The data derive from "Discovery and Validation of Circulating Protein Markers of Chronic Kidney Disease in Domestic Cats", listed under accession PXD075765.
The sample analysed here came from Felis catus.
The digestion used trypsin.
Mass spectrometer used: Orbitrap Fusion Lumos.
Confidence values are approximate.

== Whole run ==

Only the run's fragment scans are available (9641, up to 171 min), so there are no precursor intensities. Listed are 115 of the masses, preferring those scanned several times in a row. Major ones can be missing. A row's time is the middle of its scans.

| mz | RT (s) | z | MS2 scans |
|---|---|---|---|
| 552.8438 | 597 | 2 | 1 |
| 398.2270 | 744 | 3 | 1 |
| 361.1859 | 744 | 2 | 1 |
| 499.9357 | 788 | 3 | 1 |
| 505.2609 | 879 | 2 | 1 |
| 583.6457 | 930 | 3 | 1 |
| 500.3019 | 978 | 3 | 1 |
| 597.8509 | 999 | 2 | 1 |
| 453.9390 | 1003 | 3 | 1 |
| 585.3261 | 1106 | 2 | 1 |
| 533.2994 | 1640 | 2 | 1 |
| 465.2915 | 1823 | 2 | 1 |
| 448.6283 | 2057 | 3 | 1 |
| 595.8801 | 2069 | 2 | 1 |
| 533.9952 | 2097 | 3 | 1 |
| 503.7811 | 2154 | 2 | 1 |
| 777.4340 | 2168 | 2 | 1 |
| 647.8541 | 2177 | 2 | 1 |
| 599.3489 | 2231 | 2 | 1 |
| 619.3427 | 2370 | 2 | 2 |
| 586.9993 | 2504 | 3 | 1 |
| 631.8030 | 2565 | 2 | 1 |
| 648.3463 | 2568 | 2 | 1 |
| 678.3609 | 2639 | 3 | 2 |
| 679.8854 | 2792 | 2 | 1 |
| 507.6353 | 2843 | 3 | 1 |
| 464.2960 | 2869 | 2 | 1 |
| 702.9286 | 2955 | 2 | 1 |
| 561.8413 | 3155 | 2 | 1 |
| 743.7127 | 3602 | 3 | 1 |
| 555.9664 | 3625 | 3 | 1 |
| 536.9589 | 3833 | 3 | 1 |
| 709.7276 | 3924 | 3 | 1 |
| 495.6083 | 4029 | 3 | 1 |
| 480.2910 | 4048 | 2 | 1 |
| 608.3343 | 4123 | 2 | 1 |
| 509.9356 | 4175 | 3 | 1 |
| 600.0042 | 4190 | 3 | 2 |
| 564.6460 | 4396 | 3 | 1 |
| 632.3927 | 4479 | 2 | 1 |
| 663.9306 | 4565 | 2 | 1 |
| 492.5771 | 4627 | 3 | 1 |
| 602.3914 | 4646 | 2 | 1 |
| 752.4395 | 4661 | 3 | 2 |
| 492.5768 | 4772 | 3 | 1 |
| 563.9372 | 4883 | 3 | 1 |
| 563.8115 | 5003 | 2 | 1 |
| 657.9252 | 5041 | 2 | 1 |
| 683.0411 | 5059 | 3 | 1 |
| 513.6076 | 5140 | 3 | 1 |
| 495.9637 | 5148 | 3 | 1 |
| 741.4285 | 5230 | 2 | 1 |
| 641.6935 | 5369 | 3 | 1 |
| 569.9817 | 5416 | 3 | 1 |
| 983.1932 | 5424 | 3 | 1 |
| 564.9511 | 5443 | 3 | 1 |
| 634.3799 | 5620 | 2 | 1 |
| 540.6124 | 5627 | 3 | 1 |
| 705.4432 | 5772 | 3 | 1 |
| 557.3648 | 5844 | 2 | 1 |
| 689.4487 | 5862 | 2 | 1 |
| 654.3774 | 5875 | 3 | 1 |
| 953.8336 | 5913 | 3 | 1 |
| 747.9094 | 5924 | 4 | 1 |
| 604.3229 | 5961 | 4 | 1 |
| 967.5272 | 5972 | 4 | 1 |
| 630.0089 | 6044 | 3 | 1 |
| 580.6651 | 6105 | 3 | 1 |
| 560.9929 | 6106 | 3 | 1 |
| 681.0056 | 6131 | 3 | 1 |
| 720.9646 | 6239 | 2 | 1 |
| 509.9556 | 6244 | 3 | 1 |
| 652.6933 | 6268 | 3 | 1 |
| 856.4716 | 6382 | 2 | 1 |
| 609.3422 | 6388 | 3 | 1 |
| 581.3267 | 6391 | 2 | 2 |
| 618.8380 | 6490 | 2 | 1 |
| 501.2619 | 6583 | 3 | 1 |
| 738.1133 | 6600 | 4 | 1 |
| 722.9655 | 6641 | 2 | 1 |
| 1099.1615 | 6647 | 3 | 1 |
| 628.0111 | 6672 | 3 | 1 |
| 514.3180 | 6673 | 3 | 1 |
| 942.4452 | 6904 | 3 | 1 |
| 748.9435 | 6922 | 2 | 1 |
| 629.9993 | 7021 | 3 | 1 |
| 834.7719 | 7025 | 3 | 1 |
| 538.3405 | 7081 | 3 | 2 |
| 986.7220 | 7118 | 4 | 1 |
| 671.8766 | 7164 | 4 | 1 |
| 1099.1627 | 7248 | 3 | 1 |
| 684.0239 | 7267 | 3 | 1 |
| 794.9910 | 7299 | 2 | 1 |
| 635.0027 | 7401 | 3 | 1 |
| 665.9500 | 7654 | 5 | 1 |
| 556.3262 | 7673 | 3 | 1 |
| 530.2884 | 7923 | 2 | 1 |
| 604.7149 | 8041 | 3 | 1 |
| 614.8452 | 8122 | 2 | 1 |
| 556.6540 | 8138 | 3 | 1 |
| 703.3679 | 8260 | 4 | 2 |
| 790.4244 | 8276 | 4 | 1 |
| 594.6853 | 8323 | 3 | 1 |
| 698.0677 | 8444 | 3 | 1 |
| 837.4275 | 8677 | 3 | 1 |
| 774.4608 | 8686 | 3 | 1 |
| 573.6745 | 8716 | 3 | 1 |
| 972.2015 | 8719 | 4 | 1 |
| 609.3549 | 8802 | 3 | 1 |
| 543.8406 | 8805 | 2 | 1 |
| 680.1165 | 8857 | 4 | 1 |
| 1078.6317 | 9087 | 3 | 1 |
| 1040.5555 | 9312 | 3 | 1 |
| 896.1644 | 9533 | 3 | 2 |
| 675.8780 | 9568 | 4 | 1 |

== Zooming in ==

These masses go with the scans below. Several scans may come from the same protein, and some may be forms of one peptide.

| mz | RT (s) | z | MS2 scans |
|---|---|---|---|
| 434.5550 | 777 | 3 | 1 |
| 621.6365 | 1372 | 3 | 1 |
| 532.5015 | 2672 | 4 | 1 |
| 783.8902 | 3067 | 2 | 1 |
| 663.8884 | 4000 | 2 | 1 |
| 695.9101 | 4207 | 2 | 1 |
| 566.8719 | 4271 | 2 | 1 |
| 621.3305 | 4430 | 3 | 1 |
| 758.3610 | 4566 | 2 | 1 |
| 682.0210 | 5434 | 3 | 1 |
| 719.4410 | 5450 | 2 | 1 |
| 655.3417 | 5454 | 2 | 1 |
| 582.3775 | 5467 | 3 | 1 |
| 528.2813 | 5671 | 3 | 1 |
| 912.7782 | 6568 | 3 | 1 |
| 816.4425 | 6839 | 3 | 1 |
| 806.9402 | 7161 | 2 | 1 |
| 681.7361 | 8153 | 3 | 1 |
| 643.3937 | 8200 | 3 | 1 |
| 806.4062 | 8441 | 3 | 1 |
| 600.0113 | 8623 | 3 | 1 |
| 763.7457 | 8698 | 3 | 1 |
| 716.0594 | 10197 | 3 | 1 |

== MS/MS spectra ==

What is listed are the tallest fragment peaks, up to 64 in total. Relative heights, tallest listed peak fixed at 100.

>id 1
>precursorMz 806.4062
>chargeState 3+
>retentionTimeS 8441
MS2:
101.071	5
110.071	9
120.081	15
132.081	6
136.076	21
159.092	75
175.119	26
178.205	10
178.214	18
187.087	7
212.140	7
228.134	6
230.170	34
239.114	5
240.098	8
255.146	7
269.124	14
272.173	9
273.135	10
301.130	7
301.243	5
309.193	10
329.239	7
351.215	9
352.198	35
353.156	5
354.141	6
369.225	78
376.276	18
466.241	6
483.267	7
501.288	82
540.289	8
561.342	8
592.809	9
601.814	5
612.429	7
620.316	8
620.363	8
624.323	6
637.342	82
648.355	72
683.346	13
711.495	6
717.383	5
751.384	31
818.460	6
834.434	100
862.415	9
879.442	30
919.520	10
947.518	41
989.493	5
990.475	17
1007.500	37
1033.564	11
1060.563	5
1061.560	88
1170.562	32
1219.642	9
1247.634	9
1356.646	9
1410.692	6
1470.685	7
Fragment assignments:
y1	175.119
y2	272.173
y3	369.225
y4	483.267
y5	540.289
y6	637.342
y7	751.384
y8	879.442
y9	1007.500
y10	1170.562
y11	1356.646
y12	1470.685
b1	329.239
b3	501.288
b4	648.355
b5	834.434
b6	947.518
b7	1061.560
b8	1247.634
b9	1410.692
y2-NH3	255.146
y3-H2O	351.215
y3-NH3	352.198
y4-NH3	466.241
y6-NH3	620.316
y8-NH3	862.415
y9-NH3	990.475
a1	301.243
a4	620.363
a6	919.520
a7	1033.564
a8	1219.642
IN internal	228.134
NPG internal	269.124
NW-CO internal	273.135
NW internal	301.130
Q immonium	101.071
F immonium	120.081
Y immonium	136.076
W immonium	159.092
tag ion	230.170
Top candidate: (tmt)-VGDFWINWYQQNPGNPPR (confidence 0.99)
Source protein: Ig-like domain-containing protein (A0ABI7XR15)

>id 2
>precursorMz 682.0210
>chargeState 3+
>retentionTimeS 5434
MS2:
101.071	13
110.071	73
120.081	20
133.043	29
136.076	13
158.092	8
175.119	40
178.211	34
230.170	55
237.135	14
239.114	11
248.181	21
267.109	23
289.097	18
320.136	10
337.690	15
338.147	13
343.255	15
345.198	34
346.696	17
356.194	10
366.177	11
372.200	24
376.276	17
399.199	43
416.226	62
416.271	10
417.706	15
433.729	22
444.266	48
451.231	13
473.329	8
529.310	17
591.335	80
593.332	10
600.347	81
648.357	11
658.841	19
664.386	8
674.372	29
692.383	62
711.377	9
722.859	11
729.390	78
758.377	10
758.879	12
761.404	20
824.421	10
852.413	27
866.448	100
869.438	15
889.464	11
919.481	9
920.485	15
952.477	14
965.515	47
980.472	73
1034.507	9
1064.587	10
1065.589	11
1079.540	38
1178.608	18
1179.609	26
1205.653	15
Fragment assignments:
y1	175.119
y4	416.226
y5	529.310
y6	600.347
y7	729.390
y8	866.448
y8++	433.729
y9	965.515
y10	1064.587
b1	345.198
b2	444.266
b3	591.335
b4	692.383
b5	852.413
b6	980.472
b7	1079.540
b8	1178.608
b10++	722.859
b11++	758.377
y1-NH3	158.092
y4-NH3	399.199
y7-H2O	711.377
y7-H2O++	356.194
b4-H2O	674.372
a2	416.271
a4	664.386
a5	824.421
a6	952.477
VH internal	237.135
HE-CO internal	239.114
HE internal	267.109
C(cam)Q internal	289.097
HEA-H2O internal	320.136
HEA internal	338.147
VHE internal	366.177
HEAL internal	451.231
Q immonium	101.071
H immonium	110.071
F immonium	120.081
C(cam) immonium	133.043
tag ion	230.170
b11++ M+1	758.879
y10 M+1	1065.589
b8 M+1	1179.609
Top candidate: (tmt)-DVFTC(cam)QVVHEALPGSR (confidence 0.99)
Source protein: Ig-like domain-containing protein (IGHM, A0ABI7Y0A9)

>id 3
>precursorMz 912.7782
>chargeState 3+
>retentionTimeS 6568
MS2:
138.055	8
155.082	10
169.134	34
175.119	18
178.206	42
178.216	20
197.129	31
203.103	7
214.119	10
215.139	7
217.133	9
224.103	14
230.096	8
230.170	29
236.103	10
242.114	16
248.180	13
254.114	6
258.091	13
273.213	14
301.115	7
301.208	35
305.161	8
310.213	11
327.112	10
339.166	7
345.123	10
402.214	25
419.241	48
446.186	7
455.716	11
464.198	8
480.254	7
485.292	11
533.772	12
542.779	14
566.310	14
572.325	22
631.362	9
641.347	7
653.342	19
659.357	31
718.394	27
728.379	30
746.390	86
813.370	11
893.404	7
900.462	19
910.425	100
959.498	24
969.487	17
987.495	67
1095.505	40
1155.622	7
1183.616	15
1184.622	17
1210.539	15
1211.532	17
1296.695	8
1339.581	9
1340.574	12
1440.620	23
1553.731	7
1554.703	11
Fragment assignments:
y1	175.119
y3	419.241
y4	566.310
y5	653.342
y6	813.370
y7	910.425
y7++	455.716
y9	1095.505
y10	1210.539
y11	1339.581
y12	1440.620
b1	301.208
b3	485.292
b4	572.325
b5	659.357
b6	746.390
b8	900.462
b9	987.495
b11	1183.616
b12	1296.695
y2-NH3	305.161
y3-NH3	402.214
y7-NH3	893.404
b5-H2O	641.347
b6-H2O	728.379
b9-H2O	969.487
a1	273.213
a5	631.362
a6	718.394
a9	959.498
a11	1155.622
PG internal	155.082
PV-CO internal	169.134
PV internal	197.129
LT internal	215.139
SPG-H2O internal	224.103
PC(cam)-CO internal	230.096
SPG internal	242.114
PC(cam) internal	258.091
DGQ internal	301.115
PVL internal	310.213
PC(cam)S-H2O internal	327.112
PGSP internal	339.166
PC(cam)S internal	345.123
PSSSS internal	446.186
tag ion	230.170
b11 M+1	1184.622
y10 M+1	1211.532
y11 M+1	1340.574
Top candidate: (tmt)-APSSSSPGSPVLTEDGQPC(cam)SFPFR (confidence 0.99)
Source protein: HGF activator (HGFAC, A0ABI7Z6V4)

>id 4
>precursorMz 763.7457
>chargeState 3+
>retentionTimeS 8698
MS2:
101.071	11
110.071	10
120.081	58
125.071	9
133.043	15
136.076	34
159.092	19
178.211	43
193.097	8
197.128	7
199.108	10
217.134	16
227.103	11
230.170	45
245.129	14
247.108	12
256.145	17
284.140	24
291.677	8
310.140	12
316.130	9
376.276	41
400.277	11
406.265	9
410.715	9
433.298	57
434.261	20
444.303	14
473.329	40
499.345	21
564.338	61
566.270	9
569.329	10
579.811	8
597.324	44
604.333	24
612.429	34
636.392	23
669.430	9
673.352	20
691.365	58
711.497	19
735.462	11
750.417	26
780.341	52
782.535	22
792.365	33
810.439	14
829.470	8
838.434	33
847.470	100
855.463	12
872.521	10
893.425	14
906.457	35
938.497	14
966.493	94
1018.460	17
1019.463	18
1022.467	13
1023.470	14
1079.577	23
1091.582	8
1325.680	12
Fragment assignments:
y1	376.276
y2	433.298
y3	564.338
y4	750.417
y5	847.470
b2	444.303
b3	604.333
b4	691.365
b5	838.434
b6	966.493
b7	1079.577
b4-H2O	673.352
b9-H2O	1325.680
a5	810.439
a6	938.497
VP internal	197.128
PW-CO internal	256.145
PW internal	284.140
Q immonium	101.071
F immonium	120.081
C(cam) immonium	133.043
Y immonium	136.076
W immonium	159.092
tag ion	230.170
Top candidate: (tmt)-TLC(cam)SFQIYTVPWMGK(tmt) (confidence 0.99)
Source protein: Cystatin C (CST3, D5MTH1)

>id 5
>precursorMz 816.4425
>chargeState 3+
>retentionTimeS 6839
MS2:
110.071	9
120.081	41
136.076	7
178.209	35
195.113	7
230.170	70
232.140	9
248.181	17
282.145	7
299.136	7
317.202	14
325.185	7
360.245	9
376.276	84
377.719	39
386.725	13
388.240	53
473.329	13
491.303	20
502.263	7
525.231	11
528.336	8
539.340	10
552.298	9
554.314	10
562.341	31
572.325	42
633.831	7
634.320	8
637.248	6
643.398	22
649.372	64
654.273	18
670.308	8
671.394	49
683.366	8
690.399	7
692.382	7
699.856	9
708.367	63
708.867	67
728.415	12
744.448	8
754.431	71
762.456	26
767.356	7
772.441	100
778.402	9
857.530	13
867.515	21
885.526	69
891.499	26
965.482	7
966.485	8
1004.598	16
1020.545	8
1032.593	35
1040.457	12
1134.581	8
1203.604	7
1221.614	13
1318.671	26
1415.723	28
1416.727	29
Fragment assignments:
y1	376.276
y2	491.303
y3	562.341
y4	649.372
y5	762.456
y6	891.499
y7	1020.545
y8	1134.581
y9	1221.614
y10	1318.671
y11	1415.723
y11++	708.367
b1	317.202
b2	388.240
b4	572.325
b5	671.394
b6	772.441
b7	885.526
b8	1032.593
y5-H2O	744.448
y7-NH3++	502.263
y9-H2O	1203.604
y11-NH3++	699.856
b4-H2O	554.314
b6-H2O	754.431
b7-H2O	867.515
a2	360.245
a5	643.398
a7	857.530
a8	1004.598
PP internal	195.113
PPS internal	282.145
PSN internal	299.136
PPSNE internal	525.231
PPSNEE internal	654.273
PSNEEL internal	670.308
F immonium	120.081
tag ion	230.170
y11++ M+1	708.867
y11 M+1	1416.727
Top candidate: (tmt)-SAPSVTLFPPSNEELSAN(deam)K(tmt) (confidence 0.99)
Source protein: Ig lambda variable (A0A291NHC2)

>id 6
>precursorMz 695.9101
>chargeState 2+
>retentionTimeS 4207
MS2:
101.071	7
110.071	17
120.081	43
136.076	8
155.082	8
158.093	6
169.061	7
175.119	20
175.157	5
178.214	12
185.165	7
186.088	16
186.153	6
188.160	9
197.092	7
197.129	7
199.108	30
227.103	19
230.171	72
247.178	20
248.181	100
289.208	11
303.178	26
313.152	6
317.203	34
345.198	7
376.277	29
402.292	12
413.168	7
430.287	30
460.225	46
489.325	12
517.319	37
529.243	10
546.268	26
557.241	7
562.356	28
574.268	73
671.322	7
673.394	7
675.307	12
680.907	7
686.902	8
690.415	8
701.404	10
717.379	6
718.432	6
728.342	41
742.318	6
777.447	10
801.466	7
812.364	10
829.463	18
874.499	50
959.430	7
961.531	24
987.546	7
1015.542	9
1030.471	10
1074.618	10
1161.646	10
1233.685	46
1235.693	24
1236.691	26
Fragment assignments:
y1	376.277
y2	562.356
y3	690.415
y4	777.447
y5	874.499
y6	961.531
y7	1074.618
b1	317.203
b2	430.287
b3	517.319
b5	701.404
b6	829.463
b7	1015.542
y3-NH3	673.394
a1	289.208
a2	402.292
a3	489.325
a6	801.466
a7	987.546
p-H2O++	686.902
PSQ internal	313.152
Q immonium	101.071
tag ion	230.171
Top candidate: (tmt)-SLSPSQWK(tmt) (confidence 0.99)
Source protein: IgG lambda chain constant region (A0A291NH33)

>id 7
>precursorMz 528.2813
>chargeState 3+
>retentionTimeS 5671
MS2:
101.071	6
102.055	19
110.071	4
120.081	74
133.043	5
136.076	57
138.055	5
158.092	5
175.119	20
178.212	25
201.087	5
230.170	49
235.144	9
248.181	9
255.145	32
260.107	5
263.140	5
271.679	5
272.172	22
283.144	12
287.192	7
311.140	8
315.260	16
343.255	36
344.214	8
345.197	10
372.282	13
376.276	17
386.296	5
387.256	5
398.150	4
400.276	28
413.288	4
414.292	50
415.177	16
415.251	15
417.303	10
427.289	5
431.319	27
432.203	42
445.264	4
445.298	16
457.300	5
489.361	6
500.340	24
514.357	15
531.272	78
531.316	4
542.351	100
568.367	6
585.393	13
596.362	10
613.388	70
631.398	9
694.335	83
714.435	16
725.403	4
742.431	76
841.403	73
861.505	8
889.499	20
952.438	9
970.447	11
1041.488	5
Fragment assignments:
y1	175.119
y2	272.172
y3	432.203
y4	531.272
y5	694.335
y6	841.403
y7	970.447
y8	1041.488
b1	343.255
b2	414.292
b3	542.351
b4	613.388
b5	742.431
b6	889.499
y1-NH3	158.092
y2-NH3	255.145
y3-NH3	415.177
y7-H2O	952.438
b4-NH3	596.362
b5-NH3	725.403
a1	315.260
a2	386.296
a3	514.357
a4	585.393
a5	714.435
a6	861.505
AE internal	201.087
YV-CO internal	235.144
VC(cam) internal	260.107
YV internal	263.140
FY-CO internal	283.144
FY internal	311.140
Q immonium	101.071
E immonium	102.055
F immonium	120.081
C(cam) immonium	133.043
Y immonium	136.076
tag ion	230.170
Top candidate: (tmt)-LAQAEFYVC(cam)PR (confidence 0.99)
Source protein: Restriction factor for feline retrovirus X (T2HUL6)

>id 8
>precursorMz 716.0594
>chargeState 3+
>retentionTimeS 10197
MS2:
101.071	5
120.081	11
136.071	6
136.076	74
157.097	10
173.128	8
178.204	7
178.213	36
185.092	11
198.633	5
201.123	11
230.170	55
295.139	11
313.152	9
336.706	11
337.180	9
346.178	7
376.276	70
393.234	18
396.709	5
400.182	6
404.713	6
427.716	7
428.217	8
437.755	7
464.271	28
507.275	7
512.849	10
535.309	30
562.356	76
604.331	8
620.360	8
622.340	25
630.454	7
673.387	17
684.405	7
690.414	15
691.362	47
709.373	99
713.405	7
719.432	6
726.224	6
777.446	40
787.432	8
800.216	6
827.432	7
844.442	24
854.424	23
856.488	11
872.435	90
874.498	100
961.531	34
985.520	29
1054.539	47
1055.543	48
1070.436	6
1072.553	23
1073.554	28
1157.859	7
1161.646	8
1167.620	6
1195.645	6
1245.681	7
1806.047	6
Relative to scan 6, this peptide measures about 755.35 Da heavier. Shared peaks include scan 6's y1, y2, y3, y4, y5 and y6. Shifted by that mass: scan 6's b1 to 1072.553 (b8 here).
Fragment assignments:
y1	376.276
y2	562.356
y3	690.414
y4	777.446
y5	874.498
y5++	437.755
y6	961.531
y8	1161.646
b1	393.234
b2	464.271
b3	535.309
b4	622.340
b5	709.373
b6	872.435
b7	985.520
b8	1072.553
y3-NH3	673.387
y5-H2O	856.488
b4-H2O	604.331
b5-H2O	691.362
b6-H2O	854.424
b8-H2O	1054.539
b9-H2O	1167.620
a6	844.442
SP-CO internal	157.097
LS-CO internal	173.128
SP internal	185.092
LS internal	201.123
PSQ-H2O internal	295.139
PSQ internal	313.152
SPSQ internal	400.182
Q immonium	101.071
Y immonium	136.076
tag ion	230.170
b8-H2O M+1	1055.543
b8 M+1	1073.554
Top candidate: (tmt)-YAASSYLSLSPSQWK(tmt) (confidence 0.99)
Source protein: IgG lambda chain constant region (A0A291NH33)

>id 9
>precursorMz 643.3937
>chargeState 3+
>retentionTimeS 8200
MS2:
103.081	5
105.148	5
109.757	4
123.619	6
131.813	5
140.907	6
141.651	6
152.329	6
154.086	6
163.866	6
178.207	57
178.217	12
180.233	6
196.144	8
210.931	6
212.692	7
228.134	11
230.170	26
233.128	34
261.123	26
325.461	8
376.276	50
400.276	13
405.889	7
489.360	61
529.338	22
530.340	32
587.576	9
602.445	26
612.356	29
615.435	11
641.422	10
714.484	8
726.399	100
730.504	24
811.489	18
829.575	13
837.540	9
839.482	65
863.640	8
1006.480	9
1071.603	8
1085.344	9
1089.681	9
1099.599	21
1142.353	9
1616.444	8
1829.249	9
Fragment assignments:
y1	376.276
y2	489.360
y3	602.445
y4	730.504
y5	829.575
y7	1089.681
b2	400.276
b4	612.356
b5	726.399
b6	839.482
b8	1099.599
a6	811.489
a8	1071.603
NL internal	228.134
PY-CO internal	233.128
PY internal	261.123
tag ion	230.170
Top candidate: (tmt)-IGPDNLPYVQILK(tmt) (confidence 0.99)
Source protein: Fibroblast growth factor receptor (FGFR1, H9U390)

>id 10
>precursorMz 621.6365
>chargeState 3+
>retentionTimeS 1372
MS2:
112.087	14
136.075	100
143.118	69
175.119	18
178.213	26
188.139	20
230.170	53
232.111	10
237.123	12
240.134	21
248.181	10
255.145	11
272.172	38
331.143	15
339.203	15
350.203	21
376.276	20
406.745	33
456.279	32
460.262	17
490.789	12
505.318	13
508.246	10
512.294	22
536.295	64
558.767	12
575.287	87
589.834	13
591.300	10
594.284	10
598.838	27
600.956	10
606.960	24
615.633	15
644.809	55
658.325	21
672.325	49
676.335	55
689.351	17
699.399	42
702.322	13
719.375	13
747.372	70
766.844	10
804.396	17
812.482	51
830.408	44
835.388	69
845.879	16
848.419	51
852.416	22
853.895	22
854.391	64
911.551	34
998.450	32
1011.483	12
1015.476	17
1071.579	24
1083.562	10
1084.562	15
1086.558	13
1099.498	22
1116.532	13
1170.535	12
Fragment assignments: no ion series assigned
Top candidate: none found

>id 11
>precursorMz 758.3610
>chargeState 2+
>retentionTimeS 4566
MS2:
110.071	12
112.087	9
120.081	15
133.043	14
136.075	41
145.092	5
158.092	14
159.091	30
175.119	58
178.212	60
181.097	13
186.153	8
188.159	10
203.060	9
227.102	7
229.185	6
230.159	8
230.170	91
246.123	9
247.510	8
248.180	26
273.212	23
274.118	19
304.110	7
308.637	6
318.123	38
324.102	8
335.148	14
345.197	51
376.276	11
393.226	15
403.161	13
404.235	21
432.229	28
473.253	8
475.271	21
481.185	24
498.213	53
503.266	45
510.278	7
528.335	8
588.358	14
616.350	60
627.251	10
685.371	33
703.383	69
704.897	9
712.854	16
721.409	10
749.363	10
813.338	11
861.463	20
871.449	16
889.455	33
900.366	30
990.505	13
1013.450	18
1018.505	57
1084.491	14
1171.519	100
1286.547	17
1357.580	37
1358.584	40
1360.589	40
Fragment assignments:
y1	175.119
y2	335.148
y3	498.213
y4	627.251
y5	813.338
y6	900.366
y7	1013.450
y8	1084.491
y9	1171.519
b1	345.197
b2	432.229
b3	503.266
b4	616.350
b5	703.383
b6	889.455
b7	1018.505
y1-NH3	158.092
y2-NH3	318.123
y3-NH3	481.185
b5-H2O	685.371
b6-H2O	871.449
a2	404.235
a3	475.271
a4	588.358
a6	861.463
a7	990.505
SW-CO internal	246.123
SW internal	274.118
YC(cam) internal	324.102
SWE internal	403.161
R-NH3 immonium	112.087
C(cam) immonium	133.043
Y immonium	136.075
W immonium	159.091
tag ion	230.170
Top candidate: (tmt)-DSALSWEYC(cam)R (confidence 0.99)
Source protein: HGF activator (HGFAC, A0ABI7Z6V4)

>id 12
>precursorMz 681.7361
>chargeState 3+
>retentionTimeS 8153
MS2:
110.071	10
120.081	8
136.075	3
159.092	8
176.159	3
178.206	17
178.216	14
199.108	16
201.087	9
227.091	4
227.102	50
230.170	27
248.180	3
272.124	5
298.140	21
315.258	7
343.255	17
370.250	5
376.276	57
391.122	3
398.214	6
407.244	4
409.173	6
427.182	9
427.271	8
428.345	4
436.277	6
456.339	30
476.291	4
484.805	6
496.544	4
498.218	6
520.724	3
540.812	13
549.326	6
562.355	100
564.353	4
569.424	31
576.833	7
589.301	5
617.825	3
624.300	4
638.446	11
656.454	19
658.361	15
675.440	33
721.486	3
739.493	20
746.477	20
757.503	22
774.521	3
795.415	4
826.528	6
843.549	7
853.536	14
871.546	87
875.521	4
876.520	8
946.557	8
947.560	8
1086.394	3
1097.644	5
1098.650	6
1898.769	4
Fragment assignments:
y1	376.276
y2	562.355
y3	675.440
y4	746.477
y5	875.521
y6	946.557
b1	343.255
b2	456.339
b3	569.424
b4	656.454
b5	757.503
b6	871.546
b8	1097.644
b4-H2O	638.446
b5-H2O	739.493
b6-H2O	853.536
a1	315.258
a2	428.345
a6	843.549
PE-CO internal	199.108
EA internal	201.087
PE internal	227.102
AEA internal	272.124
PEA internal	298.140
PEAE internal	427.182
PEAEA internal	498.218
W immonium	159.092
tag ion	230.170
y6 M+1	947.560
b8 M+1	1098.650
Top candidate: (tmt)-LILSTNPEAEALWK(tmt) (confidence 0.99)
Source protein: Galectin-3-binding protein (LGALS3BP, A0ABI7Y9R3)

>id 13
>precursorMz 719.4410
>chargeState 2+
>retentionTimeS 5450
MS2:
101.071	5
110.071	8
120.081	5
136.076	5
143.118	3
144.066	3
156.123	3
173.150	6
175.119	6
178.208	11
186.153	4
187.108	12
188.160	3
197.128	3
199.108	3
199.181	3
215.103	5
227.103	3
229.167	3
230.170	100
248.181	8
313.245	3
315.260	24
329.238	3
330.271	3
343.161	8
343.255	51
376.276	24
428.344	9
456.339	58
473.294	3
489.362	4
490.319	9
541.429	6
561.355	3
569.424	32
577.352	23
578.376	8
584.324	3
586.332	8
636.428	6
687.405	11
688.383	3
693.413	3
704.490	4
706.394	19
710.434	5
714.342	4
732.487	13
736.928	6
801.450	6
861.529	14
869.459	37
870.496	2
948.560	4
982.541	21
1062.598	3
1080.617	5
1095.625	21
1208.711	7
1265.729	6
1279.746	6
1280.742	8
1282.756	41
Fragment assignments:
y1	376.276
y2	490.319
y3	577.352
y4	706.394
y5	869.459
y6	982.541
y7	1095.625
b1	343.255
b2	456.339
b3	569.424
b4	732.487
b5	861.529
b6	948.560
b7	1062.598
y2-NH3	473.294
y4-H2O	688.383
a1	315.260
a2	428.344
a3	541.429
a4	704.490
p-H2O++	710.434
Y immonium	136.076
tag ion	230.170
Top candidate: (tmt)-LLIYESNK(tmt) (confidence 0.55); else (tmt)-LLIYENSK(tmt) (confidence 0.20); else anything else (confidence 0.25)
The peaks leave doubt about the order of one residue pair.

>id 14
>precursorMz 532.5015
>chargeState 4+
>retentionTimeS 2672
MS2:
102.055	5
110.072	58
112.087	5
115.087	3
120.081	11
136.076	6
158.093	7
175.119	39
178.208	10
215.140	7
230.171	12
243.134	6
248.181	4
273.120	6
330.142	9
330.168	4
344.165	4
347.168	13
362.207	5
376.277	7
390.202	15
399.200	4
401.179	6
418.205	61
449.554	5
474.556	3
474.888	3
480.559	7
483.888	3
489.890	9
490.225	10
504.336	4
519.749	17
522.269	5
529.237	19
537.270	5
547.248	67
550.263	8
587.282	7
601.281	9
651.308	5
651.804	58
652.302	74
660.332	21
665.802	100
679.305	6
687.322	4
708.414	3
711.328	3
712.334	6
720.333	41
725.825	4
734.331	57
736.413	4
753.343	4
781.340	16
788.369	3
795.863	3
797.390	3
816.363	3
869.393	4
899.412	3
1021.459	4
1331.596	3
Fragment assignments:
y1	175.119
y3	347.168
y4	418.205
y5	547.248
y6	660.332
y7	797.390
y7++	399.200
y11+++	449.554
y13++	795.863
y14++	869.393
b1	390.202
b2	537.270
b3	652.302
b4	781.340
b6++	519.749
b7++	601.281
b8++	665.802
b9++	734.331
b9+++	489.890
y1-NH3	158.093
y2-NH3	273.120
y3-NH3	330.142
y4-NH3	401.179
y5-H2O	529.237
b6-NH3	1021.459
b9-NH3++	725.825
a1	362.207
a4	753.343
LE-CO internal	215.140
LE internal	243.134
ETRY internal	550.263
E immonium	102.055
H immonium	110.072
R-NH3 immonium	112.087
F immonium	120.081
Y immonium	136.076
tag ion	230.171
b9+++ M+1	490.225
Top candidate: (tmt)-C(cam)FDETRYEHLEAGDR (confidence 0.99)
Source protein: HGF activator (HGFAC, A0ABI7Z6V4)

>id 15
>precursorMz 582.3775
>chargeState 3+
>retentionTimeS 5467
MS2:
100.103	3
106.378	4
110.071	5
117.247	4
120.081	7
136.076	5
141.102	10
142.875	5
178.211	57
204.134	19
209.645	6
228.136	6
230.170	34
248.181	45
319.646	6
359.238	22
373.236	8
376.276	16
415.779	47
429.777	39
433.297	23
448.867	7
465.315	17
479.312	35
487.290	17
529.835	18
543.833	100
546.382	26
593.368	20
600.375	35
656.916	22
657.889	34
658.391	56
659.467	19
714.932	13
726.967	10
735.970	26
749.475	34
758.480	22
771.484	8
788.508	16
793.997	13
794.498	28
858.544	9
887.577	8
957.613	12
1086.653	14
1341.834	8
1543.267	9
Fragment assignments:
y1	376.276
y2	433.297
y3	546.382
y4	659.467
b4++	487.290
b5	1086.653
b5++	543.833
b6++	600.375
b7++	656.916
tag ion	230.170
Top candidate: (tmt)-EEQK(tmt)IILGK(tmt) (confidence 0.98)
Source protein: Arginine and glutamate rich 1 (ARGLU1, A0ABI7WEN9)

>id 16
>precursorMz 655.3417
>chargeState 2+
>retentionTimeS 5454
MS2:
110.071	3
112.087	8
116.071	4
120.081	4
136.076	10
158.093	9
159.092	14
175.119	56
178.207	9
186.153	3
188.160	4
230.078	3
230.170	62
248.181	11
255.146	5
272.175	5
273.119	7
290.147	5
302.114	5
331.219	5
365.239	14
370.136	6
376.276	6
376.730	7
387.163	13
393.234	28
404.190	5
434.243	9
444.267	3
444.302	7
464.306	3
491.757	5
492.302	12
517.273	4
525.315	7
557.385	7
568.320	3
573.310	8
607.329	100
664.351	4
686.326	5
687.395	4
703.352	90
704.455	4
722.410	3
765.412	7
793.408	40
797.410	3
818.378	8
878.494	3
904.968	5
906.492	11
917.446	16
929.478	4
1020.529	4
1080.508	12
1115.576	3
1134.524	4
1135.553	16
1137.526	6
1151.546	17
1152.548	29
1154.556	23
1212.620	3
Fragment assignments:
y1	175.119
y2	290.147
y3	404.190
y4	517.273
y5	703.352
y6	818.378
y7	917.446
b1	393.234
b2	492.302
b3	607.329
b4	793.408
b5	906.492
b6	1020.529
b7	1135.553
y1-NH3	158.093
y2-NH3	273.119
y3-NH3	387.163
y5-NH3	686.326
a1	365.239
a2	464.306
a4	765.412
a5	878.494
ND internal	230.078
DW internal	302.114
R-NH3 immonium	112.087
Y immonium	136.076
W immonium	159.092
tag ion	230.170
Top candidate: (tmt)-YVDWINDR (confidence 0.99)
Source protein: HGF activator (HGFAC, A0ABI7Z6V4)

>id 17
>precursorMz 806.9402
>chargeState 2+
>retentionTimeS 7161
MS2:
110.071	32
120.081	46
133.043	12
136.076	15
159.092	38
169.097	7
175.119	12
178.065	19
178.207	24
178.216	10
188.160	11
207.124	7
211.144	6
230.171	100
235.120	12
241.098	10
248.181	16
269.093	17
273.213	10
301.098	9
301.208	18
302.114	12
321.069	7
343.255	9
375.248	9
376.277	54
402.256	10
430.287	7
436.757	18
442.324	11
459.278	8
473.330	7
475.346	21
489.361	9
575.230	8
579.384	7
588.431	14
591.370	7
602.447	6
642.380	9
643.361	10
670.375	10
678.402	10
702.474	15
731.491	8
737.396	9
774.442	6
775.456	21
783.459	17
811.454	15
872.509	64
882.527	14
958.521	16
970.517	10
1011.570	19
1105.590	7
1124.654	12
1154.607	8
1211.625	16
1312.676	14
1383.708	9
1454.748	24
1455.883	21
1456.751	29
Fragment assignments:
y1	175.119
y8	970.517
y10	1154.607
y11	1211.625
y12	1312.676
b1	301.208
b2	402.256
b3	459.278
b5	643.361
b7	811.454
b8	958.521
b9	1105.590
a1	273.213
a7	783.459
F immonium	120.081
tag ion	230.171
Top candidate: (tmt)-ATGPSPAFFVFSR (confidence 0.99)
Source protein: Ig-like domain-containing protein (IGHM, A0ABI7Y0A9)

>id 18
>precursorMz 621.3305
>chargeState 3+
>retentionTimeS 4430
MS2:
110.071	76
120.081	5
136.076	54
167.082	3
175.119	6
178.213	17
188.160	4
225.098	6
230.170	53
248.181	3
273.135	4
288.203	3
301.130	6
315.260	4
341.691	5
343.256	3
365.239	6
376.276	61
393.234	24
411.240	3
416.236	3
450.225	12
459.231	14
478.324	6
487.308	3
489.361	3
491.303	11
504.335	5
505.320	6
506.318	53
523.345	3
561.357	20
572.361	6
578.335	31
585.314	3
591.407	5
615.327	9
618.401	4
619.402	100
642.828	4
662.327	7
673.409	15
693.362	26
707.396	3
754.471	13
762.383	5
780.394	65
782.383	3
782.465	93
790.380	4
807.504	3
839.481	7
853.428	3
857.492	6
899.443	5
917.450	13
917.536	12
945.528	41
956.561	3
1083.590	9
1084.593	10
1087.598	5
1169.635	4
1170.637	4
Fragment assignments:
y1	376.276
y2	491.303
y3	578.335
y4	693.362
y5	780.394
y6	917.450
y6++	459.231
b1	393.234
b2	506.318
b3	619.402
b4	782.465
b5	945.528
b7++	585.314
b8++	642.828
y5-H2O	762.383
y6-H2O	899.443
y6-H2O++	450.225
a1	365.239
a2	478.324
a3	591.407
a4	754.471
a5	917.536
p-H2O+++	615.327
HS internal	225.098
YH-CO internal	273.135
YH internal	301.130
H immonium	110.071
Y immonium	136.076
tag ion	230.170
Top candidate: (tmt)-YLLYYHSDSDK(tmt) (confidence 0.99)
Source protein: Ig-like domain-containing protein (A0ABI7XR15)

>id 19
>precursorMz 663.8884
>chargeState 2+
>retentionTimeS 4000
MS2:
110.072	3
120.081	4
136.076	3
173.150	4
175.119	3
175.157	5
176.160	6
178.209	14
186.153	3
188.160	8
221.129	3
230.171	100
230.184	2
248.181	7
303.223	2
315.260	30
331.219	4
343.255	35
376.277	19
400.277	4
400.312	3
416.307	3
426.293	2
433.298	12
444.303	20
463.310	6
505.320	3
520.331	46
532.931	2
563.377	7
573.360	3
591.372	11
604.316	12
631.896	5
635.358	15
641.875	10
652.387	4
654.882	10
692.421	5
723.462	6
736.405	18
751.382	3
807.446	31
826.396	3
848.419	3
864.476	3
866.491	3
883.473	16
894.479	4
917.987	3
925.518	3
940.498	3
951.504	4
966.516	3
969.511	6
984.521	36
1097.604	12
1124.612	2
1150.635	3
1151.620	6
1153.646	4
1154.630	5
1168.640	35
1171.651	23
Fragment assignments:
y1	376.277
y2	433.298
y3	520.331
y4	635.358
y5	736.405
y6	883.473
y7	984.521
b1	343.255
b2	444.303
b3	591.372
b4	692.421
b5	807.446
b6	894.479
b7	951.504
y7-H2O	966.516
b2-H2O	426.293
b3-H2O	573.360
a1	315.260
a2	416.307
a3	563.377
p-H2O++	654.882
F immonium	120.081
tag ion	230.171
Top candidate: (tmt)-ITFTDSGK(tmt) (confidence 0.99)
Source protein: Restriction factor for feline retrovirus X (T2HUL6)

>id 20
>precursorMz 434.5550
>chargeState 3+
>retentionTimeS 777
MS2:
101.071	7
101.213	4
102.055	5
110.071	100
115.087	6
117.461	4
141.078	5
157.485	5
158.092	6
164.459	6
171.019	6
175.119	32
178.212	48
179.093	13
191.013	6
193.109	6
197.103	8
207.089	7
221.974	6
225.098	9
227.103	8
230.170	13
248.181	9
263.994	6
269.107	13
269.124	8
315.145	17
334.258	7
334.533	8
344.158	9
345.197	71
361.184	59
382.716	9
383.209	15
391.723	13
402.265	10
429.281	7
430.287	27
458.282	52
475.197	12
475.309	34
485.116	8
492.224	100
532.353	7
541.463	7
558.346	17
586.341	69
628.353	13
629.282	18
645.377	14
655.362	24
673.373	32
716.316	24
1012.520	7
Fragment assignments:
y1	175.119
y3	361.184
y4	492.224
y5	629.282
y5++	315.145
y6	716.316
b1	345.197
b2	458.282
b3	586.341
b4	673.373
y1-NH3	158.092
y3-NH3	344.158
y4-NH3	475.197
b4-H2O	655.362
a2	430.287
a3	558.346
a4	645.377
SH-CO internal	197.103
SH-H2O internal	207.089
SH internal	225.098
HM internal	269.107
Q immonium	101.071
E immonium	102.055
H immonium	110.071
tag ion	230.170
Top candidate: (tmt)-DLQSHMGER (confidence 0.99)
Source protein: Restriction factor for feline retrovirus X (T2HUL6)

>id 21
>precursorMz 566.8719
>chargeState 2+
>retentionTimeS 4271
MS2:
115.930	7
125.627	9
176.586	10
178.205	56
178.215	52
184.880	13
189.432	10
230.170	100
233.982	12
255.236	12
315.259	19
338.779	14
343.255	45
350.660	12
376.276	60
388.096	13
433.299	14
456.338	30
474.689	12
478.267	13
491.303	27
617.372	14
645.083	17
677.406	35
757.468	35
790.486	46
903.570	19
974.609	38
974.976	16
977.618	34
Fragment assignments: no ion series assigned
Top candidate: none found

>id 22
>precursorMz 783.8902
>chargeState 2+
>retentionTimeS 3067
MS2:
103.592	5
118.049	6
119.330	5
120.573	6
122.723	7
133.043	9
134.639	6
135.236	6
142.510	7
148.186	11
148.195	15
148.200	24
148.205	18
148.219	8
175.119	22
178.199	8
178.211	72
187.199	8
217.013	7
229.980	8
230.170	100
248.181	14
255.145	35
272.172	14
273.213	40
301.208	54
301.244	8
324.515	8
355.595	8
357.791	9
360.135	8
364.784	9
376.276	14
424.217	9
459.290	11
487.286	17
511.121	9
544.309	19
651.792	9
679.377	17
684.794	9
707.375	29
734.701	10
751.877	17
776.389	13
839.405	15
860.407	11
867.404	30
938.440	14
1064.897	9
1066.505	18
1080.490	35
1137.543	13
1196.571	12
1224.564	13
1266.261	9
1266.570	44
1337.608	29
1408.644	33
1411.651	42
Fragment assignments:
y1	175.119
y2	272.172
y8	860.407
y10	1080.490
y11	1266.570
b1	301.208
b2	487.286
b3	544.309
b4	707.375
b5	867.404
b6	938.440
b7	1066.505
b8	1137.543
b9	1224.564
y2-NH3	255.145
a1	273.213
a2	459.290
a4	679.377
a5	839.405
a9	1196.571
C(cam)AQ internal	360.135
C(cam) immonium	133.043
tag ion	230.170
Top candidate: (tmt)-AWGYC(cam)AQASAPR (confidence 0.99)
Source protein: HGF activator (HGFAC, A0ABI7Z6V4)

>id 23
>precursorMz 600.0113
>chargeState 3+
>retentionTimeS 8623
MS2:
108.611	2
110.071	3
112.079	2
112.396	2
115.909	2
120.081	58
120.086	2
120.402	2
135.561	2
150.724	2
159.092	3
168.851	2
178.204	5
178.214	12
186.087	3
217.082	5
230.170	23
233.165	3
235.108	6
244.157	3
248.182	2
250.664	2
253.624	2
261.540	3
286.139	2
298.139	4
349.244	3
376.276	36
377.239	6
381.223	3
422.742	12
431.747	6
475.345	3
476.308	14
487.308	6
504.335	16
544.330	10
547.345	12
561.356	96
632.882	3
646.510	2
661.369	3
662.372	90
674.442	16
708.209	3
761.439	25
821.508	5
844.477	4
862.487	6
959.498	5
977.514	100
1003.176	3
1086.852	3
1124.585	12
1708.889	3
Fragment assignments:
y1	376.276
y2	504.335
y3	561.356
y4	674.442
y5	821.508
b1	377.239
b2	476.308
b3	547.345
b4	662.372
b5	761.439
b6	862.487
b7	977.514
b8	1124.585
y2-NH3	487.308
y2-NH3++	244.157
y3-NH3	544.330
b6-H2O	844.477
b7-H2O	959.498
a1	349.244
GQ internal	186.087
TD internal	217.082
VAD internal	286.139
F immonium	120.081
tag ion	230.170
Top candidate: (tmt)-FVADVTDFLGQK(tmt) (confidence 0.99)
Source protein: Galectin-3-binding protein (LGALS3BP, A0ABI7Y9R3)

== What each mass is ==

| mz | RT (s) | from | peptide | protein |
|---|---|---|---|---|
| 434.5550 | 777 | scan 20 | (tmt)-DLQSHMGER | Restriction factor for feline retrovirus X (T2HUL6) |
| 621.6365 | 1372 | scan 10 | no label | - |
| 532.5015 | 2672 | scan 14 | (tmt)-C(cam)FDETRYEHLEAGDR | HGFAC |
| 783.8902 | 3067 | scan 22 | (tmt)-AWGYC(cam)AQASAPR | HGFAC |
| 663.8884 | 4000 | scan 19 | (tmt)-ITFTDSGK(tmt) | Restriction factor for feline retrovirus X (T2HUL6) |
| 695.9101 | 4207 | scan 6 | (tmt)-SLSPSQWK(tmt) | IgG lambda chain constant region (A0A291NH33) |
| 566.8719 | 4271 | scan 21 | no label | - |
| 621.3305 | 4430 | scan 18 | (tmt)-YLLYYHSDSDK(tmt) | Ig-like domain-containing protein (A0ABI7XR15) |
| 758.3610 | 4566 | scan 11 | (tmt)-DSALSWEYC(cam)R | HGFAC |
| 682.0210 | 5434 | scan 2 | (tmt)-DVFTC(cam)QVVHEALPGSR | IGHM |
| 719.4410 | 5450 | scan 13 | (tmt)-LLIYESNK(tmt) (uncertain) | - |
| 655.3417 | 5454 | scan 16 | (tmt)-YVDWINDR | HGFAC |
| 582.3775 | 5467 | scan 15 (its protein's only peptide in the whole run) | (tmt)-EEQK(tmt)IILGK(tmt) | ARGLU1 (rests on one peptide) |
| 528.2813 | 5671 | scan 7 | (tmt)-LAQAEFYVC(cam)PR | Restriction factor for feline retrovirus X (T2HUL6) |
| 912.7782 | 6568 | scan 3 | (tmt)-APSSSSPGSPVLTEDGQPC(cam)SFPFR | HGFAC |
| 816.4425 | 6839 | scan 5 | (tmt)-SAPSVTLFPPSNEELSAN(deam)K(tmt) | Ig lambda variable (A0A291NHC2) |
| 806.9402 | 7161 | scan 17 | (tmt)-ATGPSPAFFVFSR | IGHM |
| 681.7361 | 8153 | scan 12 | (tmt)-LILSTNPEAEALWK(tmt) | LGALS3BP |
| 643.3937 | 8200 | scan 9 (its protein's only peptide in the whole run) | (tmt)-IGPDNLPYVQILK(tmt) | FGFR1 (rests on one peptide) |
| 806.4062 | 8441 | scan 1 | (tmt)-VGDFWINWYQQNPGNPPR | Ig-like domain-containing protein (A0ABI7XR15) |
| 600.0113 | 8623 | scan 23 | (tmt)-FVADVTDFLGQK(tmt) | LGALS3BP |
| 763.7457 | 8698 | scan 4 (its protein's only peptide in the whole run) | (tmt)-TLC(cam)SFQIYTVPWMGK(tmt) | CST3 (rests on one peptide) |
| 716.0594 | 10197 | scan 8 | (tmt)-YAASSYLSLSPSQWK(tmt) | IgG lambda chain constant region (A0A291NH33) |

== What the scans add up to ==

- Scans 1 and 18: 2 peptides of Ig-like domain-containing protein (A0ABI7XR15). These scans cover residues 61-89 of its 165 residues.
- Scans 2 and 17: 2 peptides of Ig-like domain-containing protein (IGHM, A0ABI7Y0A9). These scans cover residues 419-431 and 443-458 of its 538 residues.
- Scans 3, 11, 14, 16 and 22: 5 peptides of HGF activator (HGFAC, A0ABI7Z6V4). These scans cover residues 85-108, 139-150, 197-211, 349-358 and 640-647 of its 658 residues.
- Scans 6 and 8: 2 peptides of IgG lambda chain constant region (A0A291NH33). These scans cover residues 31-45 of its 71 residues.
- Scans 7, 19 and 20: 3 peptides of Restriction factor for feline retrovirus X (T2HUL6). These scans cover residues 87-95, 113-123 and 202-209 of its 251 residues.
- Scans 12 and 23: 2 peptides of Galectin-3-binding protein (LGALS3BP, A0ABI7Y9R3). These scans cover residues 176-189 and 507-518 of its 562 residues.